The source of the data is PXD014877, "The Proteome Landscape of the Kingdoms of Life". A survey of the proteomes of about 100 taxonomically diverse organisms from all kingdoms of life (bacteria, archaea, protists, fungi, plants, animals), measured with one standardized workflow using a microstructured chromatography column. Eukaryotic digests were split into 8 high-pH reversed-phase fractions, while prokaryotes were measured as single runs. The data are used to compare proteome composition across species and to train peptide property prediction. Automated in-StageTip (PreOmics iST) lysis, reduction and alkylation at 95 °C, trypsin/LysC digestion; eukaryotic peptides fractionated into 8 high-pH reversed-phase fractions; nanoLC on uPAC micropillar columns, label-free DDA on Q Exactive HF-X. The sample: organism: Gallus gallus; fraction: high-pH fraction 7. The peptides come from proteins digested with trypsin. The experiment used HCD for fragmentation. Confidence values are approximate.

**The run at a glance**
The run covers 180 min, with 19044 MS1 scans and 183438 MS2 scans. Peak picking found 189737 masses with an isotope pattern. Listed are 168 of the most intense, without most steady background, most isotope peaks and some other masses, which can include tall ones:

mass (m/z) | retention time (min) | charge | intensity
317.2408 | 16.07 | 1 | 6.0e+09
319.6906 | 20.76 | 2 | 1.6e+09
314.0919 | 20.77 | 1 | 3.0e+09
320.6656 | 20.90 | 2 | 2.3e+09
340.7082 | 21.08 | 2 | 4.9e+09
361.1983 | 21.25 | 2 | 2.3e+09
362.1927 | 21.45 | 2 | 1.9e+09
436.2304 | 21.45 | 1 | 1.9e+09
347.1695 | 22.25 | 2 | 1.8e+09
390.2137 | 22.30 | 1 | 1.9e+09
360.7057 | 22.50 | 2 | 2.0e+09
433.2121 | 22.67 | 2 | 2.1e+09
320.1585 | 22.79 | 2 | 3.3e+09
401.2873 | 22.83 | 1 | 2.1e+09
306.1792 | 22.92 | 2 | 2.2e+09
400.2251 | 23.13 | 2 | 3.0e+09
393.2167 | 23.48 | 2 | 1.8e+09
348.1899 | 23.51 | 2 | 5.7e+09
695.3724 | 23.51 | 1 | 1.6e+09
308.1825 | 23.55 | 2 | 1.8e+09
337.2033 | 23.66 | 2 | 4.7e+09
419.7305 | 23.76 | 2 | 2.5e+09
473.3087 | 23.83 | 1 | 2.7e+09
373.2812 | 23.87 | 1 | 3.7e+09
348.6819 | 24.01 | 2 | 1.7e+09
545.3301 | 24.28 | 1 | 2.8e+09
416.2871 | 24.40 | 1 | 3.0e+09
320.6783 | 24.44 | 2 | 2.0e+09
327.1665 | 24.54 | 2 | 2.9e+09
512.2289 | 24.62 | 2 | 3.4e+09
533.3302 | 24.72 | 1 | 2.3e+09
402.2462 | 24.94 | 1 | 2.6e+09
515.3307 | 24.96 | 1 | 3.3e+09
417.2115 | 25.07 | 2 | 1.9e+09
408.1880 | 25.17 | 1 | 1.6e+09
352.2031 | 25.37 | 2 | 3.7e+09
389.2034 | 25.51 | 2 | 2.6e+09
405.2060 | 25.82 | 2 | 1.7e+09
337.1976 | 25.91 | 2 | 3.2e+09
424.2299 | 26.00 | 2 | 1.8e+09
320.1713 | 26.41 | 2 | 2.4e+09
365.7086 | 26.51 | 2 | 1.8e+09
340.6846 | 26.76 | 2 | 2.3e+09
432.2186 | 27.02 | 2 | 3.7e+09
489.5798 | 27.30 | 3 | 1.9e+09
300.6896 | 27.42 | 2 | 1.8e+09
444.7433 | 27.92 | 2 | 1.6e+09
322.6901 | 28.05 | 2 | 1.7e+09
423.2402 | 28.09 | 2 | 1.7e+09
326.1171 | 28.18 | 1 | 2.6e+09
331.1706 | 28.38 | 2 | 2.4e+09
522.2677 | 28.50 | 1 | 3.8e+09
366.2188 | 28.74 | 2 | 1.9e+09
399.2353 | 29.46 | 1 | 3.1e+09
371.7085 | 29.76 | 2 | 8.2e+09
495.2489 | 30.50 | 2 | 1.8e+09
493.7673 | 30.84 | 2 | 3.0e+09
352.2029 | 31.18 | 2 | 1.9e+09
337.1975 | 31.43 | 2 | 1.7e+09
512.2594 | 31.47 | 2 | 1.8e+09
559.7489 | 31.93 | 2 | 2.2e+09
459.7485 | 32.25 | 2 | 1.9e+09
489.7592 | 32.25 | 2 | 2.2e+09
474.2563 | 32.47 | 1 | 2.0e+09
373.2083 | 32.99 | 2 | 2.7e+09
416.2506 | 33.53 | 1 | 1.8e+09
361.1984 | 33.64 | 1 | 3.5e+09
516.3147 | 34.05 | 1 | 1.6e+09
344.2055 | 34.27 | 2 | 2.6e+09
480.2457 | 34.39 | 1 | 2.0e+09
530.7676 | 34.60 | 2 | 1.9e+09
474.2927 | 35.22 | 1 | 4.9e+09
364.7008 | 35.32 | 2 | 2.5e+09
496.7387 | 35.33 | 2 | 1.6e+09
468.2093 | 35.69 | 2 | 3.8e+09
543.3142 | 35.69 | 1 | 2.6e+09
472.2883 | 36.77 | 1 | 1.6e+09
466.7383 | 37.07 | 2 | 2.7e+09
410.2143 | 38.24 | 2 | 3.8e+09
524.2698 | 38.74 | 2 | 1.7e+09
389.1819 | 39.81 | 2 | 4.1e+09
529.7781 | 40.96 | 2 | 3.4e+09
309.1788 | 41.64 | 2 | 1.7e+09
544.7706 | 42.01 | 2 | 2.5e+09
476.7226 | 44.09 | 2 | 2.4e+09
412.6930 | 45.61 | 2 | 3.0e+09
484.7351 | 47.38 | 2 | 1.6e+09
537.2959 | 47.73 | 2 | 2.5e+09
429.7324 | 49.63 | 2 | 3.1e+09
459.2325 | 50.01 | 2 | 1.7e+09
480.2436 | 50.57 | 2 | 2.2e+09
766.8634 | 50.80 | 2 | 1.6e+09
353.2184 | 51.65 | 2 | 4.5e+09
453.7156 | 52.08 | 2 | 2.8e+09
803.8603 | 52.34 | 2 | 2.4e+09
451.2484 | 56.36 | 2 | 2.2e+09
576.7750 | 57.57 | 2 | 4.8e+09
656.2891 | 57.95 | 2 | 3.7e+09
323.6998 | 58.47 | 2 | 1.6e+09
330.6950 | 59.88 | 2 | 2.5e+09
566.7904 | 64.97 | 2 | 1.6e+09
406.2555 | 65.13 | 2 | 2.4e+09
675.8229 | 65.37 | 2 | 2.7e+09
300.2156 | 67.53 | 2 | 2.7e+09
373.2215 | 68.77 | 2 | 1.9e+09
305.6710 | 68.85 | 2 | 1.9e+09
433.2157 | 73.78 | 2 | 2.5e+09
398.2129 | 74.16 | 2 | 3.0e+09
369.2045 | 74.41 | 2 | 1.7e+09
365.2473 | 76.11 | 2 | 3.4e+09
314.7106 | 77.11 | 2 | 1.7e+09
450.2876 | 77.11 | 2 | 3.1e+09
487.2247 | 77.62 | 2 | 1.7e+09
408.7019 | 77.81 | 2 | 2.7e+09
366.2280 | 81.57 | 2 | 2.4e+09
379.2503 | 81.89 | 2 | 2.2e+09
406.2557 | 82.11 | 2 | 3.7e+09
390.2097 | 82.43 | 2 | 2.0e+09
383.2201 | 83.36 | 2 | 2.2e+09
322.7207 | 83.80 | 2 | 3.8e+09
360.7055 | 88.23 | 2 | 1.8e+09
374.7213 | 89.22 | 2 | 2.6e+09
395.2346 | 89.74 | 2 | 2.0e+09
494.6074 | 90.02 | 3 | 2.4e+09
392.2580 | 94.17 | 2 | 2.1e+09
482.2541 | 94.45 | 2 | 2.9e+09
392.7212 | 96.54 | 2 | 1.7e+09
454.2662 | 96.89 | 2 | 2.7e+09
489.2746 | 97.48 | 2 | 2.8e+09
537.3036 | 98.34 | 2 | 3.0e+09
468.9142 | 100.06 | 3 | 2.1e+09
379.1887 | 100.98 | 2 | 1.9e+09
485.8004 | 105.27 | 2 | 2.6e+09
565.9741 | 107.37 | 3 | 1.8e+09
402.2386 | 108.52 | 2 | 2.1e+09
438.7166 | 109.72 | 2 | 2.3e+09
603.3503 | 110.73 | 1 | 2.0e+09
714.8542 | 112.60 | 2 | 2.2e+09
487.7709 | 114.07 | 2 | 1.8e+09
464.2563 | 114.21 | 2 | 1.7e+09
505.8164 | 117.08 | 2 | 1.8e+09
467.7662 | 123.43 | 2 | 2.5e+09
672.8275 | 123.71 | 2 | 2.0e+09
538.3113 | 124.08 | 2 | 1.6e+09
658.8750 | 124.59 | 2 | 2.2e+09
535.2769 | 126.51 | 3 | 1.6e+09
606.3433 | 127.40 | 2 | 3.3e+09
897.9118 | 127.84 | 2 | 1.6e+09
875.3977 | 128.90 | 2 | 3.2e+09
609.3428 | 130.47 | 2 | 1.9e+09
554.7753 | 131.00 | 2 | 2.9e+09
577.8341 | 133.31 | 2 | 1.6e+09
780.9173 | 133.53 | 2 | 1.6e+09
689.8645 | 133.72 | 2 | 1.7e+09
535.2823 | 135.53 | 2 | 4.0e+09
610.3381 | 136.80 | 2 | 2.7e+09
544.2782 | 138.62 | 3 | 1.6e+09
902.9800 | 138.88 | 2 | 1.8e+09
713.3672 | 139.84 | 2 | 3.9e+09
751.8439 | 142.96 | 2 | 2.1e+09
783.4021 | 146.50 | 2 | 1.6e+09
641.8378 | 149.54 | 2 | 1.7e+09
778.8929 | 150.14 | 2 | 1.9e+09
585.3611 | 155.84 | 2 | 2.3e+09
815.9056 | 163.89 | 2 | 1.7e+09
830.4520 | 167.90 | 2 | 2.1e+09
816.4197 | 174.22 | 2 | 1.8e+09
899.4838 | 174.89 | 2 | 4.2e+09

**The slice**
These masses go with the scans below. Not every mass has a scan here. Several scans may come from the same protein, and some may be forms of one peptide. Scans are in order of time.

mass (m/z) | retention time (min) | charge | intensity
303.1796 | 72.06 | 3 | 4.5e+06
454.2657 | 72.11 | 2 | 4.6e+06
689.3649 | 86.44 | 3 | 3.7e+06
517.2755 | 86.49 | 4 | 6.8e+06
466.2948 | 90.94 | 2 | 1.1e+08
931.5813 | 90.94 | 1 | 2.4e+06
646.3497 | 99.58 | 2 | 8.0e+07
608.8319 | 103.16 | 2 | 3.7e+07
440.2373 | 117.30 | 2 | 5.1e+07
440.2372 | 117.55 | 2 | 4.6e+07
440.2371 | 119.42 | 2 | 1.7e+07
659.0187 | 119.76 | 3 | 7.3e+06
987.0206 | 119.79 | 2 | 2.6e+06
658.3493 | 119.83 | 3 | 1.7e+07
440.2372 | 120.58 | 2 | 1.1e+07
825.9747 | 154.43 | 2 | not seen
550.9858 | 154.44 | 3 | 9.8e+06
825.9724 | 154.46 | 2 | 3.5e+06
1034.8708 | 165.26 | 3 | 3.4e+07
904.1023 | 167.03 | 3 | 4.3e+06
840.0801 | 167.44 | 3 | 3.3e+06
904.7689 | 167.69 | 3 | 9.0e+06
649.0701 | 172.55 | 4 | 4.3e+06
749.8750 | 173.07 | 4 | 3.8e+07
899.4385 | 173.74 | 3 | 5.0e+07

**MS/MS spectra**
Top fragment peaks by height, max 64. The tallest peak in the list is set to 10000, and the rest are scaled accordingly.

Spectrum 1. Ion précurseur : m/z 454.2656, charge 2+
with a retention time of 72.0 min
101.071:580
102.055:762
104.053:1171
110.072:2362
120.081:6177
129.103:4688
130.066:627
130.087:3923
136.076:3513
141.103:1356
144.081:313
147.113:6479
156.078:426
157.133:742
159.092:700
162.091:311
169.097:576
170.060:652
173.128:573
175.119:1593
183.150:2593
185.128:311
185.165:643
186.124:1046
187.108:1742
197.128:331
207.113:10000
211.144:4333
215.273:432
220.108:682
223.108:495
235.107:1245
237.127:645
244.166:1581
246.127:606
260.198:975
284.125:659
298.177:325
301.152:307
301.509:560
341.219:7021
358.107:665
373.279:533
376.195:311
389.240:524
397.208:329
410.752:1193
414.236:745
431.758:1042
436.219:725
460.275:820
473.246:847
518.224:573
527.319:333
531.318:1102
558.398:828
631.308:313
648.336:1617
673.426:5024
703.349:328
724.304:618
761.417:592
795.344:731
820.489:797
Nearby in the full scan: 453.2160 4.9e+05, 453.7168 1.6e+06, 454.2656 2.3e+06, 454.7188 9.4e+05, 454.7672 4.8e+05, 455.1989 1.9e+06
Leading candidate: SFDK(+57.02)LLK
ID confidence: 90%
Source protein: Programmed cell death protein 4 (PDCD4, Q98TX3) (or a close relative)
Ion assignments: 147.11 (y1), 260.20 (y2), 373.28 (y3), 558.40 (y4), 673.43 (y5), 820.49 (y6), 410.75 (y6^2), 235.11 (b2), 648.34 (b5), 761.42 (b6), 129.10 (y1-H2O), 130.09 (y1-NH3), 518.22 (b4-NH3), 631.31 (b5-NH3), 207.11 (a2), 301.15 (int DK(+57.02)), 414.24 (int DK(+57.02)L), 527.32 (int DK(+57.02)LL), 120.08 (F immonium)

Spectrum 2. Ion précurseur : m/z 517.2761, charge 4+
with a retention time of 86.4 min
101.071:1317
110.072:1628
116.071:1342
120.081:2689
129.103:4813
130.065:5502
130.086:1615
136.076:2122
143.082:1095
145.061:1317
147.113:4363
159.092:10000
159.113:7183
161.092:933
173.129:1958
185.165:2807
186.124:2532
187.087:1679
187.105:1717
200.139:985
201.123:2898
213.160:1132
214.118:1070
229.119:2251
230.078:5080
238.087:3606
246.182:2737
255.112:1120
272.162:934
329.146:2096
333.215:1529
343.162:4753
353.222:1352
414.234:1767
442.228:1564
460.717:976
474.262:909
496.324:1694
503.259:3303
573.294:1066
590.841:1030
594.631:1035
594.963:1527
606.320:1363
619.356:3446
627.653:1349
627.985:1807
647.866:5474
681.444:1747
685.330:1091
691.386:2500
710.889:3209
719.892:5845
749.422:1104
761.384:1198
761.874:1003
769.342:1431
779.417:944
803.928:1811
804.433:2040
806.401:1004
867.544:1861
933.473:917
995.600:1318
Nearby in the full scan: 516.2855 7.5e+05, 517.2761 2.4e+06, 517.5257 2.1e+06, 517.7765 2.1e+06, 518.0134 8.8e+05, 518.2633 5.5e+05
Leading candidate: IDNVWGSGGGQQSVK(+57.02)HLVK
ID confidence: 90%
Source protein: Programmed cell death protein 4 (PDCD4, Q98TX3)
Ion assignments: 147.11 (y1), 246.18 (y2), 496.32 (y4), 681.44 (y5), 867.54 (y7), 995.60 (y8), 590.84 (y10^2), 619.36 (y11^2), 647.87 (y12^2), 691.39 (y13^2), 719.89 (y14^2), 229.12 (b2), 343.16 (b3), 442.23 (b4), 685.33 (b6), 129.10 (y1-H2O), 130.09 (y1-NH3), 710.89 (y14-H2O^2), 803.93 (y15-H2O^2), 201.12 (a2), 414.23 (a4), 145.06 (int GS), 185.17 (int LV-CO), 186.12 (int NV-CO), 213.16 (int LV), 214.12 (int NV), 230.08 (int DN), 329.15 (int DNV), 101.07 (Q immonium), 110.07 (H immonium), 159.09 (W immonium), 804.43 (y15-H2O^2 M+1)

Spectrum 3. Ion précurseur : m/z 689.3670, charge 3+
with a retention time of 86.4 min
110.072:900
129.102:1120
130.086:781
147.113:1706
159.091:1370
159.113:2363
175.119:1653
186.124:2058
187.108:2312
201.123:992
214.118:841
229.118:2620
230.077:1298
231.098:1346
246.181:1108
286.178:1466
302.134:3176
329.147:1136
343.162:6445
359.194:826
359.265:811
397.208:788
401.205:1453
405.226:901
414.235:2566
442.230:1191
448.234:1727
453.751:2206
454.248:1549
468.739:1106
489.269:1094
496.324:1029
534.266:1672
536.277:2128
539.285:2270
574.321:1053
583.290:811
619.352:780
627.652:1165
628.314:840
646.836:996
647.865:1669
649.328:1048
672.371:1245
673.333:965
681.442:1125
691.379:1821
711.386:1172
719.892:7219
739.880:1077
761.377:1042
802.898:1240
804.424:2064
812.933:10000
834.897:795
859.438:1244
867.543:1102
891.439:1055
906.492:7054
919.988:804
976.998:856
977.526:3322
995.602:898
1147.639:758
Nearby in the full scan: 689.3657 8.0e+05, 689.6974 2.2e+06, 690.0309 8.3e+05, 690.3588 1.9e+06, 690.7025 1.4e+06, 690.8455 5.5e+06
The same neutral mass as scan 2, in a different charge state and at about the same time. The peaks in common include scan 2's y4, y5, y7, y8, y11^2, y12^2, y13^2 and y14^2.
Leading candidate: IDNVWGSGGGQQSVK(+57.02)HLVK
ID confidence: 90%
Source protein: Programmed cell death protein 4 (PDCD4, Q98TX3)
Ion assignments: 147.11 (y1), 246.18 (y2), 359.27 (y3), 496.32 (y4), 681.44 (y5), 867.54 (y7), 995.60 (y8), 619.35 (y11^2), 647.87 (y12^2), 691.38 (y13^2), 719.89 (y14^2), 812.93 (y15^2), 977.00 (y18^2), 229.12 (b2), 343.16 (b3), 442.23 (b4), 628.31 (b5), 129.10 (y1-H2O), 130.09 (y1-NH3), 711.39 (y14-NH3^2), 804.42 (y15-NH3^2), 201.12 (a2), 414.24 (a4), 159.11 (int SV-CO), 186.12 (int NV-CO), 187.11 (int SV), 214.12 (int NV), 230.08 (int DN), 329.15 (int DNV), 110.07 (H immonium), 159.09 (W immonium)

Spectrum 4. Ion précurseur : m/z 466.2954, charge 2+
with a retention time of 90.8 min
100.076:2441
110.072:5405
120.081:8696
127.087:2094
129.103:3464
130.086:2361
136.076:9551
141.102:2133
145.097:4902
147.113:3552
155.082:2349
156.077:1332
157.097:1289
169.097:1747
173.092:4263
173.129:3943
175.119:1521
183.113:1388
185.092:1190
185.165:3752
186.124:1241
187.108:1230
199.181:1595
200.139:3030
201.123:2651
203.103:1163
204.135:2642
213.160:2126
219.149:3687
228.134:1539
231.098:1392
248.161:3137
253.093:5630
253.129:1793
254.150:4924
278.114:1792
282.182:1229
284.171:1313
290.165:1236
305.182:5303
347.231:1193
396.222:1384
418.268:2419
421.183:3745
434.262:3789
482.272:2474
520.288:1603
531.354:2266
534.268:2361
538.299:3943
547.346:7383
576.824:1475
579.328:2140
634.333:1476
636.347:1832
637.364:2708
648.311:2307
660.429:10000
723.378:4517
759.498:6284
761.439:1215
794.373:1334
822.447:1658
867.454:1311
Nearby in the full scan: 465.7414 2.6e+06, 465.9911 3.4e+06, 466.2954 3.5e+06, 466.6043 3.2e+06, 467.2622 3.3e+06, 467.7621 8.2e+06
Leading candidate: ATVLLSVTK
ID confidence: 99%
Source protein: Programmed cell death protein 4 (PDCD4, Q98TX3)
Ion assignments: 147.11 (y1), 248.16 (y2), 347.23 (y3), 434.26 (y4), 547.35 (y5), 660.43 (y6), 759.50 (y7), 173.09 (b2), 129.10 (y1-H2O), 130.09 (y1-NH3), 155.08 (b2-H2O), 254.15 (b3-H2O), 145.10 (a2)
Another precursor seems to contribute: DHPALNYNIVSGPPTHK, charge 4, m/z 465.74; its peaks: 253.09 (b2), 284.17 (y2), 421.18 (b4), 482.27 (y4), 534.27 (b5), 579.33 (y5), 636.35 (y6), 648.31 (b6), 723.38 (y7), 822.45 (y8)

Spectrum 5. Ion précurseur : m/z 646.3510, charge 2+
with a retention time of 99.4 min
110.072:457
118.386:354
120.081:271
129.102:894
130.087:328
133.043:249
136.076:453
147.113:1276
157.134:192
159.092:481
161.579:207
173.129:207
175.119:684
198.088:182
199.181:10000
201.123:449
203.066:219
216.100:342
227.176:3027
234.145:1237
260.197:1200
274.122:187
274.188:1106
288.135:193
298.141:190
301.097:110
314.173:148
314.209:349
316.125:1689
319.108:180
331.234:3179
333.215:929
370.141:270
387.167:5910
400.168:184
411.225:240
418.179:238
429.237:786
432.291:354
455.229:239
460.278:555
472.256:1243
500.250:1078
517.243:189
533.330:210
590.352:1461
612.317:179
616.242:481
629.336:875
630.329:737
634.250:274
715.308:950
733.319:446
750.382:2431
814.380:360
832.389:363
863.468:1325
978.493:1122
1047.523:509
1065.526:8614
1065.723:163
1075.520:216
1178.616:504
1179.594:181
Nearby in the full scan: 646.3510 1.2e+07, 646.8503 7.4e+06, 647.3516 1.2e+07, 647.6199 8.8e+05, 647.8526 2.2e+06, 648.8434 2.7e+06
Leading candidate: LISDLC(+57.02)GTVVSK
ID confidence: 99%
Source protein: Programmed cell death protein 4 (PDCD4, Q98TX3)
Ion assignments: 147.11 (y1), 234.15 (y2), 333.22 (y3), 533.33 (y5), 590.35 (y6), 750.38 (y7), 863.47 (y8), 978.49 (y9), 1065.53 (y10), 1178.62 (y11), 227.18 (b2), 314.21 (b3), 429.24 (b4), 129.10 (y1-H2O), 130.09 (y1-NH3), 1047.52 (y10-H2O), 411.23 (b4-H2O), 199.18 (a2), 173.13 (int IS-CO), 201.12 (int IS), 203.07 (int SD), 274.12 (int LC(+57.02)), 301.10 (int C(+57.02)GT-H2O), 319.11 (int C(+57.02)GT), 418.18 (int C(+57.02)GTV), 133.04 (C(cam) immonium)

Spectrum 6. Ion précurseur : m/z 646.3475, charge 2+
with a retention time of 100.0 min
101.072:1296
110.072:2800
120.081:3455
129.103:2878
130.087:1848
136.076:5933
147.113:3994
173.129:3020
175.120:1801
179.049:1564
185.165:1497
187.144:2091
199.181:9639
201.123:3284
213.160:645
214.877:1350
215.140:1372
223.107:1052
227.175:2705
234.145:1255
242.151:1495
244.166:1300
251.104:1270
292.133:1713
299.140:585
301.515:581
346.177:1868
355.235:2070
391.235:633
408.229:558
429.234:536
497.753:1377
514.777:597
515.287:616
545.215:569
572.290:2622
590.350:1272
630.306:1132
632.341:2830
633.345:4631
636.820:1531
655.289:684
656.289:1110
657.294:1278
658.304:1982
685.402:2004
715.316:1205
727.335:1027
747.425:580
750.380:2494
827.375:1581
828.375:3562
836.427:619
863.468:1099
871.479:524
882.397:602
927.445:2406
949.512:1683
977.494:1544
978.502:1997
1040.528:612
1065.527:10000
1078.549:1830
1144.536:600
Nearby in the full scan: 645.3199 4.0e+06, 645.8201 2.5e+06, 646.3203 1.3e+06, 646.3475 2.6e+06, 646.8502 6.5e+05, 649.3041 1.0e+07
Same precursor as scan 5. Recurring here: scan 5's b2, b4, y1, y2, y6, y7, y8 and y10.
Leading candidate: LISDLC(+57.02)GTVVSK
ID confidence: 99%
Source protein: Programmed cell death protein 4 (PDCD4, Q98TX3)
Ion assignments: 147.11 (y1), 234.15 (y2), 590.35 (y6), 750.38 (y7), 863.47 (y8), 1065.53 (y10), 227.18 (b2), 429.23 (b4), 129.10 (y1-H2O), 130.09 (y1-NH3), 199.18 (a2)

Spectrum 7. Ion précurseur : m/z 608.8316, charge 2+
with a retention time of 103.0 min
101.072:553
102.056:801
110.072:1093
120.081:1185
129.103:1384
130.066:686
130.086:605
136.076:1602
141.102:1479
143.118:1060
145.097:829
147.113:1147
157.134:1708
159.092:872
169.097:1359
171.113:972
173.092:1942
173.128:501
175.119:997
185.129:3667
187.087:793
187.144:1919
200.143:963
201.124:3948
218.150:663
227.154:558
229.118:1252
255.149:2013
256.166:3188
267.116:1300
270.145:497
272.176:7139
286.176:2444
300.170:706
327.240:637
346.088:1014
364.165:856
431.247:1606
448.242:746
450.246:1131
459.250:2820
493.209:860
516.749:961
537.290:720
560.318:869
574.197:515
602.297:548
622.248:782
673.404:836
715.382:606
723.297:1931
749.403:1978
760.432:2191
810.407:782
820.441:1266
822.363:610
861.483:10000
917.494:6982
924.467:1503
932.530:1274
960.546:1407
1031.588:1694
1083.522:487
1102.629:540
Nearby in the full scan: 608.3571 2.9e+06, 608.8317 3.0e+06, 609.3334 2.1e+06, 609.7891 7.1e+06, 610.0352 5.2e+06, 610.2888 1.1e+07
Leading candidate: WIPATSITEAK
ID confidence: 99%
Source protein: Programmed cell death protein 4 (PDCD4, Q98TX3)
Ion assignments: 147.11 (y1), 218.15 (y2), 448.24 (y4), 749.40 (y7), 820.44 (y8), 917.49 (y9), 459.25 (y9^2), 300.17 (b2), 129.10 (y1-H2O), 130.09 (y1-NH3), 201.12 (y2-NH3), 450.25 (b4-H2O), 272.18 (a2), 270.15 (int PAT), 102.06 (E immonium), 159.09 (W immonium)

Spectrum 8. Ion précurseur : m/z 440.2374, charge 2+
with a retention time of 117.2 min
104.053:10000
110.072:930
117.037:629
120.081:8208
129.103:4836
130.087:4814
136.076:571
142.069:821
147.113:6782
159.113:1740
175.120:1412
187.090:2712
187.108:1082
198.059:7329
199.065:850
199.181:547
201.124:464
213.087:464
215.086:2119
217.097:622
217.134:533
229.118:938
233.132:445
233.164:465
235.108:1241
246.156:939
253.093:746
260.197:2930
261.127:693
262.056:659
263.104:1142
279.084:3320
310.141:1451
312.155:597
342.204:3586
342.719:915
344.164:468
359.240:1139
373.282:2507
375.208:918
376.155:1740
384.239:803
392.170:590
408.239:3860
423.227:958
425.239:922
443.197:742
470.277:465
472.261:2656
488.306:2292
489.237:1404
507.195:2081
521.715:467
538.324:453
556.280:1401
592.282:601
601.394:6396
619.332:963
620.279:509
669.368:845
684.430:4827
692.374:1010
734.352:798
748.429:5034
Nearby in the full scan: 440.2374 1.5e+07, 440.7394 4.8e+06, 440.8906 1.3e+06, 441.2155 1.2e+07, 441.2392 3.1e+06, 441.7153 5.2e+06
Leading candidate: MM(+15.99)LDLLK
ID confidence: 95%
Source protein: Programmed cell death protein 4 (PDCD4, Q98TX3) (or a close relative)
Ion assignments: 147.11 (y1), 260.20 (y2), 373.28 (y3), 488.31 (y4), 601.39 (y5), 748.43 (y6), 279.08 (b2), 392.17 (b3), 507.20 (b4), 620.28 (b5), 129.10 (y1-H2O), 130.09 (y1-NH3), 684.43 (y6-CH4SO), 215.09 (b2-CH4SO), 443.20 (b4-CH4SO), 556.28 (b5-CH4SO), 669.37 (b6-CH4SO), 592.28 (a5), 408.24 (precursor-CH4SO^2), 342.20 (int LDL), 376.16 (int M(+15.99)LD), 489.24 (int M(+15.99)LDL), 104.05 (M immonium)

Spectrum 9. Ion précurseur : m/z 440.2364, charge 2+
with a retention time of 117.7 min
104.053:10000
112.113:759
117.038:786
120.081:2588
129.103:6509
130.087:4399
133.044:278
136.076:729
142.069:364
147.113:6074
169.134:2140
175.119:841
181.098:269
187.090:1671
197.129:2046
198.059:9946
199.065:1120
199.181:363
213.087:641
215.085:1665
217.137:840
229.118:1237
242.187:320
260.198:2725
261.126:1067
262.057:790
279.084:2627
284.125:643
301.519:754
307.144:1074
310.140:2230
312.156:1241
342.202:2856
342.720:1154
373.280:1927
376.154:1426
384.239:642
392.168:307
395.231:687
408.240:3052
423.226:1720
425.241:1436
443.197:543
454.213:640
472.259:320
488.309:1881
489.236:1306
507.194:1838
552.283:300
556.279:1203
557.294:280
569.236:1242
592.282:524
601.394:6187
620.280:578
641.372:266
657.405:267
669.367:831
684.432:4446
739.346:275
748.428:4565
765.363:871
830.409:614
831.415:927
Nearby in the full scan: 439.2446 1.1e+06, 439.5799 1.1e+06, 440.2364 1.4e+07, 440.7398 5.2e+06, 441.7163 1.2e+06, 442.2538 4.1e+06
Same precursor as scan 8. Shared peaks include that scan's b4, b5, y1, y2, y3, y4, y5 and y6.
Leading candidate: MM(+15.99)LDLLK
ID confidence: 95%
Source protein: Programmed cell death protein 4 (PDCD4, Q98TX3) (or a close relative)
Ion assignments: 147.11 (y1), 260.20 (y2), 373.28 (y3), 488.31 (y4), 601.39 (y5), 748.43 (y6), 279.08 (b2), 392.17 (b3), 507.19 (b4), 620.28 (b5), 129.10 (y1-H2O), 130.09 (y1-NH3), 242.19 (y2-H2O), 684.43 (y6-CH4SO), 215.09 (b2-CH4SO), 443.20 (b4-CH4SO), 556.28 (b5-CH4SO), 669.37 (b6-CH4SO), 592.28 (a5), 408.24 (precursor-CH4SO^2), 342.20 (int LDL), 376.15 (int M(+15.99)LD), 489.24 (int M(+15.99)LDL), 104.05 (M immonium)

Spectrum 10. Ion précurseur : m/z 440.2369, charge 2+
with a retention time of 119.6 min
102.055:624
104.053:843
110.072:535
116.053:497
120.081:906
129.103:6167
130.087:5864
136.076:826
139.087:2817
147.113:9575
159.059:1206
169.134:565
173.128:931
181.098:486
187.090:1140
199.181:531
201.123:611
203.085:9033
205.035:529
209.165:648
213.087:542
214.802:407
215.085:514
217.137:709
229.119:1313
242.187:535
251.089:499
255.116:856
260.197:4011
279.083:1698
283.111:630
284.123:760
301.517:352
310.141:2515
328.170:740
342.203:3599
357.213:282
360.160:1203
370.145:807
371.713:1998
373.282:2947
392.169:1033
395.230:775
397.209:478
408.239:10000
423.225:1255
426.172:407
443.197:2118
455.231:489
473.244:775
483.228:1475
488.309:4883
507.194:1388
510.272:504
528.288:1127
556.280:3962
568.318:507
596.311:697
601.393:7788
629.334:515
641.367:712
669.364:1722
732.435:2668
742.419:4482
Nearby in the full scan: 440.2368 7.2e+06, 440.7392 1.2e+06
The same precursor as scan 8, but 2 min later. A modification may sit on another residue here, which would move the fragments between the two sites. Recurring here: that scan's b2, b3, b4, y1, y2, y3, y4 and y5.
Leading candidate: M(+15.99)MLDLLK
ID confidence: 95%
Source protein: Programmed cell death protein 4 (PDCD4, Q98TX3) (or a close relative)
Ion assignments: 147.11 (y1), 260.20 (y2), 373.28 (y3), 488.31 (y4), 601.39 (y5), 732.44 (y6), 279.08 (b2), 392.17 (b3), 507.19 (b4), 129.10 (y1-H2O), 130.09 (y1-NH3), 242.19 (y2-H2O), 215.09 (b2-CH4SO), 328.17 (b3-CH4SO), 443.20 (b4-CH4SO), 556.28 (b5-CH4SO), 669.36 (b6-CH4SO), 251.09 (a2), 408.24 (precursor-CH4SO^2), 342.20 (int LDL), 360.16 (int MLD), 473.24 (int MLDL), 104.05 (M immonium)

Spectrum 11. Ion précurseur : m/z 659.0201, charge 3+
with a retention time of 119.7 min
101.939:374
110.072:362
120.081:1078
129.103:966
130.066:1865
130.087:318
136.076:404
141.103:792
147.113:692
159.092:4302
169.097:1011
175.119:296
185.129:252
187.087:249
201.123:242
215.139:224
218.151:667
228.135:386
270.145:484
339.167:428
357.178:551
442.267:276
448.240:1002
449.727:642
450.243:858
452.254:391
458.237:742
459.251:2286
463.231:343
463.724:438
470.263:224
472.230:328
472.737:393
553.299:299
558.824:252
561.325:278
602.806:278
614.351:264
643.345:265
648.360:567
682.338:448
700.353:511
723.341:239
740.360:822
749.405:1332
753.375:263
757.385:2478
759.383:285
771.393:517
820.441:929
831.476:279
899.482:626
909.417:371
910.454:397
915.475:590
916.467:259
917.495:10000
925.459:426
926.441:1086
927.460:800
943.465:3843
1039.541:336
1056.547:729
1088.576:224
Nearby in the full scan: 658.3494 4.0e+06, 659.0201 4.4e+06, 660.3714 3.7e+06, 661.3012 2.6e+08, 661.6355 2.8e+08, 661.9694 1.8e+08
Leading candidate: KTEINGNWIPATSITEAK selected as M+2
ID confidence: 99%
Source protein: Programmed cell death protein 4 (PDCD4, Q98TX3)
Ion assignments: 147.11 (y1), 218.15 (y2), 448.24 (y4), 561.33 (y5), 648.36 (y6), 749.41 (y7), 820.44 (y8), 917.50 (y9), 459.25 (y9^2), 643.35 (b6), 757.39 (b7), 943.47 (b8), 1056.55 (b9), 129.10 (y1-H2O), 130.09 (y1-NH3), 201.12 (y2-NH3), 899.48 (y9-H2O), 450.24 (y9-H2O^2), 740.36 (b7-NH3), 925.46 (b8-H2O), 926.44 (b8-NH3), 463.23 (b8-H2O^2), 463.72 (b8-NH3^2), 915.48 (a8), 141.10 (int PA-CO), 169.10 (int PA), 215.14 (int IT), 228.14 (int IN), 270.15 (int PAT), 339.17 (int EIN-H2O), 357.18 (int EIN), 470.26 (int PATSI), 159.09 (W immonium)

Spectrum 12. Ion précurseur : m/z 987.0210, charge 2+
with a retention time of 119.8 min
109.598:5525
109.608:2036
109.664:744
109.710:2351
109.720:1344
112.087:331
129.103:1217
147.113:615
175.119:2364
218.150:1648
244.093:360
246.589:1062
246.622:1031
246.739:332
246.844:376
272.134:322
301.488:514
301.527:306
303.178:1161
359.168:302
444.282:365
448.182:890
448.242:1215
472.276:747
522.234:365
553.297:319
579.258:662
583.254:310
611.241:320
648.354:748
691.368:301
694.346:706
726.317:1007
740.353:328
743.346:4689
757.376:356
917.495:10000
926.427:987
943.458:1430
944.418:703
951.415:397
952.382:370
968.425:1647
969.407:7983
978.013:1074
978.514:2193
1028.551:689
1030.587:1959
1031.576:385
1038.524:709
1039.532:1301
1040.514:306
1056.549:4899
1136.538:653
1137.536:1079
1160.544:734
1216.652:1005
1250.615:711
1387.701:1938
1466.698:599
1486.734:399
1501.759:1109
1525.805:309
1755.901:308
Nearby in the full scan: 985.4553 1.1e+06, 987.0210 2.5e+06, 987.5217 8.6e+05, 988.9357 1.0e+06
Compared with scan 7, the neutral mass is about 756.38 Da heavier. Recurring here: scan 7's y1, y2, y4 and y9. Moved by the same mass: scan 7's b2 to 1056.55 (b9 here).
Leading candidate: KTEINGNWIPATSITEAK
ID confidence: 99%
Source protein: Programmed cell death protein 4 (PDCD4, Q98TX3)
Ion assignments: 147.11 (y1), 218.15 (y2), 448.24 (y4), 648.35 (y6), 917.50 (y9), 1030.59 (y10), 1216.65 (y11), 1387.70 (y13), 1501.76 (y14), 472.28 (b4), 757.38 (b7), 943.46 (b8), 1056.55 (b9), 1525.81 (b14), 1755.90 (b16), 129.10 (y1-H2O), 740.35 (b7-NH3), 926.43 (b8-NH3), 1038.52 (b9-H2O), 1039.53 (b9-NH3), 444.28 (a4), 1028.55 (a9), 978.01 (precursor-H2O^2), 978.51 (precursor-NH3^2)

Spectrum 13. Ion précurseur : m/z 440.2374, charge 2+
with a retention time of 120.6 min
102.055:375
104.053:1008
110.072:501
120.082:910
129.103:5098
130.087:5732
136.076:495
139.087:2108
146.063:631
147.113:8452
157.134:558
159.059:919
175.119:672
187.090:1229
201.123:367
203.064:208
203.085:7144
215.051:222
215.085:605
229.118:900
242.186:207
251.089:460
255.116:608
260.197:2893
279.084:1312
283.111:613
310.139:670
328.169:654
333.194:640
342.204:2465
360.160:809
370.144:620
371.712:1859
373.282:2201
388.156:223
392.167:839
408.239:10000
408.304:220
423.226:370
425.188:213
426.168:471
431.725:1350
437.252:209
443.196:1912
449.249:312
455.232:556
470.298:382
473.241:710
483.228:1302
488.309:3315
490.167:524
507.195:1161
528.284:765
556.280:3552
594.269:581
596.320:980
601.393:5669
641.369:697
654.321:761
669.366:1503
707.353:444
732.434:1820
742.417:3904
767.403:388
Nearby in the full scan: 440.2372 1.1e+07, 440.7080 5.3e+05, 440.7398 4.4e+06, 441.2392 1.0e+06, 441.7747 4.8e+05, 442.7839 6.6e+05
The same precursor as scan 8, but 3 min later. A modification may sit on another residue here, which would move the fragments between the two sites. Recurring here: that scan's b2, b3, b4, y1, y2, y3, y4 and y5.
Leading candidate: M(+15.99)MLDLLK
ID confidence: 95%
Source protein: Programmed cell death protein 4 (PDCD4, Q98TX3) (or a close relative)
Ion assignments: 147.11 (y1), 260.20 (y2), 373.28 (y3), 488.31 (y4), 601.39 (y5), 732.43 (y6), 279.08 (b2), 392.17 (b3), 507.20 (b4), 129.10 (y1-H2O), 130.09 (y1-NH3), 242.19 (y2-H2O), 470.30 (y4-H2O), 215.09 (b2-CH4SO), 328.17 (b3-CH4SO), 443.20 (b4-CH4SO), 556.28 (b5-CH4SO), 669.37 (b6-CH4SO), 251.09 (a2), 408.24 (precursor-CH4SO^2), 431.73 (precursor-NH3^2), 342.20 (int LDL), 360.16 (int MLD), 473.24 (int MLDL), 104.05 (M immonium)

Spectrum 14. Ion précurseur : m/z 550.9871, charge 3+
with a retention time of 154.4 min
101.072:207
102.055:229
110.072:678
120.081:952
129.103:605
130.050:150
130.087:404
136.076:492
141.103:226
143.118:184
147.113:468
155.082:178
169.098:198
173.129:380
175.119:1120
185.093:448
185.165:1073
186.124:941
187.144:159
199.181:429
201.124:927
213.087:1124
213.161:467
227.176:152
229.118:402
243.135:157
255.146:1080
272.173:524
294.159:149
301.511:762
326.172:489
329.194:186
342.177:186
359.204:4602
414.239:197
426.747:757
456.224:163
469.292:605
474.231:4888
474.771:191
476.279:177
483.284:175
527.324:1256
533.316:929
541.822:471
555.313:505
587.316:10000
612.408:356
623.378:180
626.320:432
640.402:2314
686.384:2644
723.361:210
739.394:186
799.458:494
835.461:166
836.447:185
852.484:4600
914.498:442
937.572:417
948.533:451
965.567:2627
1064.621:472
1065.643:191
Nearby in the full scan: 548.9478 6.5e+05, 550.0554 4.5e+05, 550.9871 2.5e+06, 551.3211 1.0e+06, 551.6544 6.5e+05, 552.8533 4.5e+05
Leading candidate: LLK(+57.02)DLPDLVLDSPR
ID confidence: 70%
Source protein: Programmed cell death protein 4 (PDCD4, Q98TX3), if the peptide is right
Ion assignments: 175.12 (y1), 272.17 (y2), 359.20 (y3), 474.23 (y4), 587.32 (y5), 294.16 (y5^2), 686.38 (y6), 799.46 (y7), 914.50 (y8), 227.18 (b2), 527.32 (b4), 640.40 (b5), 852.48 (b7), 426.75 (b7^2), 965.57 (b8), 483.28 (b8^2), 1064.62 (b9), 255.15 (y2-NH3), 342.18 (y3-NH3), 456.22 (y4-H2O), 623.38 (b5-NH3), 835.46 (b7-NH3), 948.53 (b8-NH3), 474.77 (b8-NH3^2), 199.18 (a2), 612.41 (a5), 937.57 (a8), 185.09 (int SP), 185.17 (int LV-CO), 201.12 (int DL-CO), 213.09 (int PD), 213.16 (int LV), 229.12 (int DL), 326.17 (int DLP)

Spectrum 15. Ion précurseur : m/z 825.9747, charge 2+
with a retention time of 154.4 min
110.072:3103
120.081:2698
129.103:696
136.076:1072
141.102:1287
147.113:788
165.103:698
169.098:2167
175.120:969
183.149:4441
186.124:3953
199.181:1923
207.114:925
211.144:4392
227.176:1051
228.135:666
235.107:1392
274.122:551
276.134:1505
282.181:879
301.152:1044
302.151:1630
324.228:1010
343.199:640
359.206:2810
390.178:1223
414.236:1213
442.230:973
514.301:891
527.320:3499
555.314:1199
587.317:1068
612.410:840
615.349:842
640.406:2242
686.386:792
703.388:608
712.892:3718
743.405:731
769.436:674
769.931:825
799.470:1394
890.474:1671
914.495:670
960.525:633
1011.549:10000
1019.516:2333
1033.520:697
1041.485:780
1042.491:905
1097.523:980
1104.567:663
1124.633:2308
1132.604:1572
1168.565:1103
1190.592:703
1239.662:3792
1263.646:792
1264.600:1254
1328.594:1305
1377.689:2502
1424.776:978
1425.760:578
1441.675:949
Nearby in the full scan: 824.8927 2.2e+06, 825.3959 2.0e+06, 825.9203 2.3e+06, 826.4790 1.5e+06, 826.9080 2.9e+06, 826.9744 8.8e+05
Leading candidate: LLK(+57.02)DLPDLVLDSPR
ID confidence: 90%
Source protein: Programmed cell death protein 4 (PDCD4, Q98TX3)
Ion assignments: 175.12 (y1), 359.21 (y3), 587.32 (y5), 686.39 (y6), 799.47 (y7), 914.50 (y8), 1011.55 (y9), 1124.63 (y10), 1239.66 (y11), 1424.78 (y12), 712.89 (y12^2), 769.44 (y13^2), 227.18 (b2), 527.32 (b4), 640.41 (b5), 199.18 (a2), 612.41 (a5), 414.24 (int LK(+57.02)D), 769.93 (y13^2 M+1)

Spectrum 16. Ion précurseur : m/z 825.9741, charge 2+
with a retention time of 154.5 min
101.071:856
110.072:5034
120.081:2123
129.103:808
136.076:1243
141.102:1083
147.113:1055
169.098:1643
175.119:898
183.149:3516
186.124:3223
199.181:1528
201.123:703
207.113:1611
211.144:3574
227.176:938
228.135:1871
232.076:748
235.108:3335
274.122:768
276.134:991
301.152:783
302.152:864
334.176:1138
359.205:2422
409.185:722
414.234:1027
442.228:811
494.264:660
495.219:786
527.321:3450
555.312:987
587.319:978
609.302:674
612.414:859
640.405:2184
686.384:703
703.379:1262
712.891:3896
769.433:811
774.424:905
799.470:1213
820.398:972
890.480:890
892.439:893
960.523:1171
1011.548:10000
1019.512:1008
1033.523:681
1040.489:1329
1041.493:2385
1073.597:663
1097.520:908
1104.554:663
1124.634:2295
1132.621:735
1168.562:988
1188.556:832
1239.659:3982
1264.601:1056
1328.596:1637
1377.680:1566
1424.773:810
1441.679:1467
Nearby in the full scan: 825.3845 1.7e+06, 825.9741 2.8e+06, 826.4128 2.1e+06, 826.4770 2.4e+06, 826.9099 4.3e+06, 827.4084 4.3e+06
Same precursor as scan 15 and at about the same time. Recurring here: scan 15's y6, y7, y9, y10, y11, y12, y12^2 and y13^2.
Leading candidate: LLK(+57.02)DLPDLVLDSPR
ID confidence: 90%
Source protein: Programmed cell death protein 4 (PDCD4, Q98TX3)
Ion assignments: 175.12 (y1), 359.21 (y3), 587.32 (y5), 686.38 (y6), 799.47 (y7), 1011.55 (y9), 1124.63 (y10), 1239.66 (y11), 1424.77 (y12), 712.89 (y12^2), 769.43 (y13^2), 227.18 (b2), 527.32 (b4), 640.41 (b5), 199.18 (a2), 414.23 (int LK(+57.02)D)

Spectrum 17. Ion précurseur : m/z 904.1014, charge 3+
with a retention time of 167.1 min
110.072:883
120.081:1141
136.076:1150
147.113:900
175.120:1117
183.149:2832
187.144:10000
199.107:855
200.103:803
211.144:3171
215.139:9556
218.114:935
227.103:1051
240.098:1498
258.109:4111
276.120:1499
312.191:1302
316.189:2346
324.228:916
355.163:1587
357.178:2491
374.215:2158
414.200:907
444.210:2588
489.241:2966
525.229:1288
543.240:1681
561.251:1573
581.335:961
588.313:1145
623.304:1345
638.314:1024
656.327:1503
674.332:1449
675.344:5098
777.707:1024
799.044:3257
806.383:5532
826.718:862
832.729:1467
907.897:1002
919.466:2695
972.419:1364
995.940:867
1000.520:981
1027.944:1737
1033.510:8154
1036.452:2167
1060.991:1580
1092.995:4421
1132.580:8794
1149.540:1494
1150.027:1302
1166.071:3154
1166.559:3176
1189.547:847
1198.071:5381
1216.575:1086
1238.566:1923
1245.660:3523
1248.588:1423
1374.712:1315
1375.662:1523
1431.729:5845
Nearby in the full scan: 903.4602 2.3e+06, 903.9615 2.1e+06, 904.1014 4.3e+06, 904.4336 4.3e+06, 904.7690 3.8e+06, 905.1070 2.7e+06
Leading candidate: TLTPIIQEYFEHGDTNEVSEM(+15.99)LK
ID confidence: 90%
Source protein: Programmed cell death protein 4 (PDCD4, Q98TX3)
Ion assignments: 147.11 (y1), 623.30 (y5), 1238.57 (y11), 907.90 (y15^2), 972.42 (y16^2), 1036.45 (y17^2), 1093.00 (y18^2), 1149.54 (y19^2), 1198.07 (y20^2), 799.04 (y20^3), 1248.59 (y21^2), 832.73 (y21^3), 215.14 (b2), 316.19 (b3), 1027.94 (y17-NH3^2), 1060.99 (y18-CH4SO^2), 1166.07 (y20-CH4SO^2), 1189.55 (y20-NH3^2), 187.14 (a2), 312.19 (int LTP), 324.23 (int PII), 444.21 (int TNEV), 581.34 (int PIIQE), 110.07 (H immonium), 120.08 (F immonium), 136.08 (Y immonium)
Another precursor seems to contribute: SSTVGEIVNLMSVDAQR, charge 2, m/z 903.46; its peaks: 175.12 (y1), 276.12 (b3), 374.22 (y3), 489.24 (y4), 561.25 (b6), 588.31 (y5), 675.34 (y6), 806.38 (y7), 919.47 (y8), 1033.51 (y9), 1132.58 (y10), 1245.66 (y11), 1374.71 (y12), 1431.73 (y13)

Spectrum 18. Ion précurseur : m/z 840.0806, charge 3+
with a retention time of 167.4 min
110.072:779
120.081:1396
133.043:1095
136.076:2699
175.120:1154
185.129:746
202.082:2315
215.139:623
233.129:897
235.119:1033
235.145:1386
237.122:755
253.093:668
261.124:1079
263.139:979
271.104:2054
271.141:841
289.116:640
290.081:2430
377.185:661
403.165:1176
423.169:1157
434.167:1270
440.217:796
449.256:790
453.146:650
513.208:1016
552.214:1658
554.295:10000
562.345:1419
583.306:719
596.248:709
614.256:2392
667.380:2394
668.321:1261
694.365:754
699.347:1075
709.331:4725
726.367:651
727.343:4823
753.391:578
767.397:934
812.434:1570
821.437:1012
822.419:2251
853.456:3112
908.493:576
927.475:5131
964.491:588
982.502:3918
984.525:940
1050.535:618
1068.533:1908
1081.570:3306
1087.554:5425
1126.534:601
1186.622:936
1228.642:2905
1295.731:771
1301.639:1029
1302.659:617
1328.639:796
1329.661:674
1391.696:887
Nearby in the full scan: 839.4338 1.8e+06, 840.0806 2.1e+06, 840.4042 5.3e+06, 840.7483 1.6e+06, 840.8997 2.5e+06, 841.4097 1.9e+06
Leading candidate: VYC(+57.02)EIPDINLDVPHSYSVLER
ID confidence: 99%
Source protein: Programmed cell death protein 4 (PDCD4, Q98TX3)
Ion assignments: 175.12 (y1), 1087.55 (y9), 1186.62 (y10), 1301.64 (y11), 821.44 (y14^2), 927.48 (y16^2), 263.14 (b2), 423.17 (b3), 552.21 (b4), 699.35 (y12-NH3^2), 812.43 (y14-H2O^2), 235.15 (a2), 403.17 (int C(+57.02)EI), 440.22 (int PDIN), 453.15 (int YC(+57.02)E), 668.32 (int PDINLD), 110.07 (H immonium), 133.04 (C(cam) immonium), 136.08 (Y immonium)

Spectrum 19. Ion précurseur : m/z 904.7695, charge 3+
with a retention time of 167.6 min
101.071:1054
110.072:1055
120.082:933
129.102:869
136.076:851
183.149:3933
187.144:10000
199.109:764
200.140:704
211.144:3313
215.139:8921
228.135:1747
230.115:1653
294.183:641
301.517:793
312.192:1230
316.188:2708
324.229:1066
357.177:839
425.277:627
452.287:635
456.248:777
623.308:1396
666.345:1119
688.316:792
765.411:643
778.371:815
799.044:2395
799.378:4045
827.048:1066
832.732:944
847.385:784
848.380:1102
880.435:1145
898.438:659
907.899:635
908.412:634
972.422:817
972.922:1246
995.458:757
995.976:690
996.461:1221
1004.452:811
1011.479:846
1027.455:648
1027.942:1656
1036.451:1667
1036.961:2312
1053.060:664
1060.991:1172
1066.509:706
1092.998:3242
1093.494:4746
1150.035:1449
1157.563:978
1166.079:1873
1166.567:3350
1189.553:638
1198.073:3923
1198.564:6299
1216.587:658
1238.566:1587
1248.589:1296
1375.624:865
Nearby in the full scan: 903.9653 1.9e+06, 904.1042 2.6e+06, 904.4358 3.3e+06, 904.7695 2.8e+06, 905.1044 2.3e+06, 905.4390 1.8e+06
Leading candidate: TLTPIIQEYFEHGDTNEVSEM(+15.99)LK selected as M+2
ID confidence: 90%
Source protein: Programmed cell death protein 4 (PDCD4, Q98TX3)
Ion assignments: 623.31 (y5), 1066.51 (y9), 1238.57 (y11), 1375.62 (y12), 688.32 (y12^2), 907.90 (y15^2), 972.42 (y16^2), 1036.45 (y17^2), 1093.00 (y18^2), 1198.07 (y20^2), 799.04 (y20^3), 1248.59 (y21^2), 832.73 (y21^3), 215.14 (b2), 316.19 (b3), 129.10 (y1-H2O), 1004.45 (y17-CH4SO^2), 1027.46 (y17-H2O^2), 1027.94 (y17-NH3^2), 1060.99 (y18-CH4SO^2), 1189.55 (y20-NH3^2), 1216.59 (y21-CH4SO^2), 187.14 (a2), 898.44 (precursor-NH3^3), 183.15 (int PI-CO), 199.11 (int TP), 211.14 (int PI), 294.18 (int LTP-H2O), 312.19 (int LTP), 324.23 (int PII), 425.28 (int LTPI), 452.29 (int PIIQ), 101.07 (Q immonium), 110.07 (H immonium), 120.08 (F immonium), 136.08 (Y immonium), 799.38 (y20^3 M+1), 972.92 (y16^2 M+1), 1036.96 (y17^2 M+1), 1093.49 (y18^2 M+1)

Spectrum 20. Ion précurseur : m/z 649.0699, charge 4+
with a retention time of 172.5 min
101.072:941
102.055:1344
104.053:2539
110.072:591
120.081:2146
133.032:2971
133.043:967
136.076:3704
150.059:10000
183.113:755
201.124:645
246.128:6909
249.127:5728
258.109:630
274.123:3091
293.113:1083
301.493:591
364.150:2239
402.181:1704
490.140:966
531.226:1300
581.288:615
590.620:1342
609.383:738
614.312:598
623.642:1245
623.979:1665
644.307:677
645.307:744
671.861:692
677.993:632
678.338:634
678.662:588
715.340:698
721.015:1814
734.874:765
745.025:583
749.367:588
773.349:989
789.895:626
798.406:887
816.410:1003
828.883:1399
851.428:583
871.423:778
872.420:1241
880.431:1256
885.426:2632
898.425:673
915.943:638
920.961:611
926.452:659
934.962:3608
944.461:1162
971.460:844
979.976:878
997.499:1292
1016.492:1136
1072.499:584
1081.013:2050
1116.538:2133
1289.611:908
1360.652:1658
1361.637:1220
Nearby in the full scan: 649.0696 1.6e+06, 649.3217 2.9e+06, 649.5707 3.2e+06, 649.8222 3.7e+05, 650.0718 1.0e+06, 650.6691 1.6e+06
Leading candidate: C(+57.02)LQELEVPHFHHELVYEAIVM
ID confidence: 99%
Source protein: Programmed cell death protein 4 (PDCD4, Q98TX3)
Ion assignments: 150.06 (y1), 249.13 (y2), 274.12 (b2), 402.18 (b3), 531.23 (b4), 644.31 (b5), 773.35 (b6), 872.42 (b7), 828.88 (b13^2), 885.43 (b14^2), 590.62 (b14^3), 934.96 (b15^2), 623.64 (b15^3), 1016.49 (b16^2), 677.99 (b16^3), 1081.01 (b17^2), 721.02 (b17^3), 1116.54 (b18^2), 926.45 (b15-NH3^2), 1072.50 (b17-NH3^2), 133.04 (a1), 246.13 (a2), 258.11 (int QE), 293.11 (int YE), 364.15 (int YEA), 101.07 (Q immonium), 102.06 (E immonium), 104.05 (M immonium), 110.07 (H immonium), 120.08 (F immonium), 136.08 (Y immonium), 623.98 (b15^3 M+1)

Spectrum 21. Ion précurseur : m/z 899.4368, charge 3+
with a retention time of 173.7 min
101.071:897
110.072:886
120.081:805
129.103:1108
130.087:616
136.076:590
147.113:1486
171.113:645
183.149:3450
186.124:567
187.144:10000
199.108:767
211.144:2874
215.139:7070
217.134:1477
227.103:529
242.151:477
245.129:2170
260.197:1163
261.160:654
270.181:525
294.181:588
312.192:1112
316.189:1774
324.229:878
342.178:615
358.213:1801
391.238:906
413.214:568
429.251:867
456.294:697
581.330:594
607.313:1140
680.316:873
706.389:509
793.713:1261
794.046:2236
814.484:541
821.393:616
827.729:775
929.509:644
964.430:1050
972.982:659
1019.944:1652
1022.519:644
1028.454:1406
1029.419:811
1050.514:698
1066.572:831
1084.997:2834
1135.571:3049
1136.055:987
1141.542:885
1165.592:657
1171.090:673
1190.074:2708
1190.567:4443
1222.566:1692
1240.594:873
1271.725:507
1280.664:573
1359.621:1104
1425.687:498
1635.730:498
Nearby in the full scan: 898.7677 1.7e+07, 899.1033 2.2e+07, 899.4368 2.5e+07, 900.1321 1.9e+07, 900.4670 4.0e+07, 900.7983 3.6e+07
Leading candidate: TLTPIIQEYFEHGDTNEVSEMLK selected as M+2
ID confidence: 99%
Source protein: Programmed cell death protein 4 (PDCD4, Q98TX3)
Ion assignments: 147.11 (y1), 260.20 (y2), 391.24 (y3), 607.31 (y5), 706.39 (y6), 1050.51 (y9), 1222.57 (y11), 1359.62 (y12), 680.32 (y12^2), 1635.73 (y14), 964.43 (y16^2), 1028.45 (y17^2), 1085.00 (y18^2), 1141.54 (y19^2), 1190.07 (y20^2), 793.71 (y20^3), 1240.59 (y21^2), 215.14 (b2), 316.19 (b3), 129.10 (y1-H2O), 130.09 (y1-NH3), 1019.94 (y17-NH3^2), 187.14 (a2), 171.11 (int TP-CO), 183.15 (int PI-CO), 199.11 (int TP), 211.14 (int PI), 242.15 (int IQ), 294.18 (int LTP-H2O), 312.19 (int LTP), 324.23 (int PII), 581.33 (int PIIQE), 101.07 (Q immonium), 110.07 (H immonium), 120.08 (F immonium), 136.08 (Y immonium), 794.05 (y20^3 M+1), 1190.57 (y20^2 M+1)

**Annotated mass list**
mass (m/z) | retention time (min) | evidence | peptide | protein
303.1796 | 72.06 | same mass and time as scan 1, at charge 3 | SFDK(+57.02)LLK | PDCD4 (or a close relative)
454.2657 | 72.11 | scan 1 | SFDK(+57.02)LLK | PDCD4 (or a close relative)
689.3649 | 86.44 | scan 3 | IDNVWGSGGGQQSVK(+57.02)HLVK | PDCD4
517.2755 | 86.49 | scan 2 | IDNVWGSGGGQQSVK(+57.02)HLVK | PDCD4
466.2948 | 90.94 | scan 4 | ATVLLSVTK | PDCD4
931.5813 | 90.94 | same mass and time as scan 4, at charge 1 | ATVLLSVTK | PDCD4
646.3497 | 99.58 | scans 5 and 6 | LISDLC(+57.02)GTVVSK | PDCD4
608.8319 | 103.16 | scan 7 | WIPATSITEAK | PDCD4
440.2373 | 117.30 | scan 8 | MM(+15.99)LDLLK | PDCD4 (or a close relative)
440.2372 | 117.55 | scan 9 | MM(+15.99)LDLLK | PDCD4 (or a close relative)
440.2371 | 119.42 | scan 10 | M(+15.99)MLDLLK | PDCD4 (or a close relative)
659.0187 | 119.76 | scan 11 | KTEINGNWIPATSITEAK selected as M+2 | PDCD4
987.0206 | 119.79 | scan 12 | KTEINGNWIPATSITEAK | PDCD4
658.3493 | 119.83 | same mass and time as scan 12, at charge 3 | KTEINGNWIPATSITEAK | PDCD4
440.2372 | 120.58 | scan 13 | M(+15.99)MLDLLK | PDCD4 (or a close relative)
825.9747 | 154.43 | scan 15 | LLK(+57.02)DLPDLVLDSPR | PDCD4
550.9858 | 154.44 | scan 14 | LLK(+57.02)DLPDLVLDSPR (uncertain) | PDCD4, if the peptide is right
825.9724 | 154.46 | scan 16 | LLK(+57.02)DLPDLVLDSPR | PDCD4
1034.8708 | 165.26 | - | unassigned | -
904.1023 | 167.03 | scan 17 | TLTPIIQEYFEHGDTNEVSEM(+15.99)LK | PDCD4
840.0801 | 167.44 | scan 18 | VYC(+57.02)EIPDINLDVPHSYSVLER | PDCD4
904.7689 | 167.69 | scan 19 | TLTPIIQEYFEHGDTNEVSEM(+15.99)LK selected as M+2 | PDCD4
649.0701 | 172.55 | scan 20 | C(+57.02)LQELEVPHFHHELVYEAIVM | PDCD4
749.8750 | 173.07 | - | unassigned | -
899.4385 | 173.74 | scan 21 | TLTPIIQEYFEHGDTNEVSEMLK selected as M+2 | PDCD4

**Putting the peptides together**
- Scans 1, 2, 3, 4, 5, 6, 7, 8, 9, 10, 11, 12, 13, 15, 16, 17, 18, 19, 20 and 21: 11 peptides of Programmed cell death protein 4 (PDCD4, Q98TX3). These scans cover residues 36-53, 165-187, 220-231, 237-254, 296-304, 309-327, 348-368, 380-386 and 406-426 of its 467 residues. 2 of the peptides could also come from a close relative. Scan 14 may belong here too.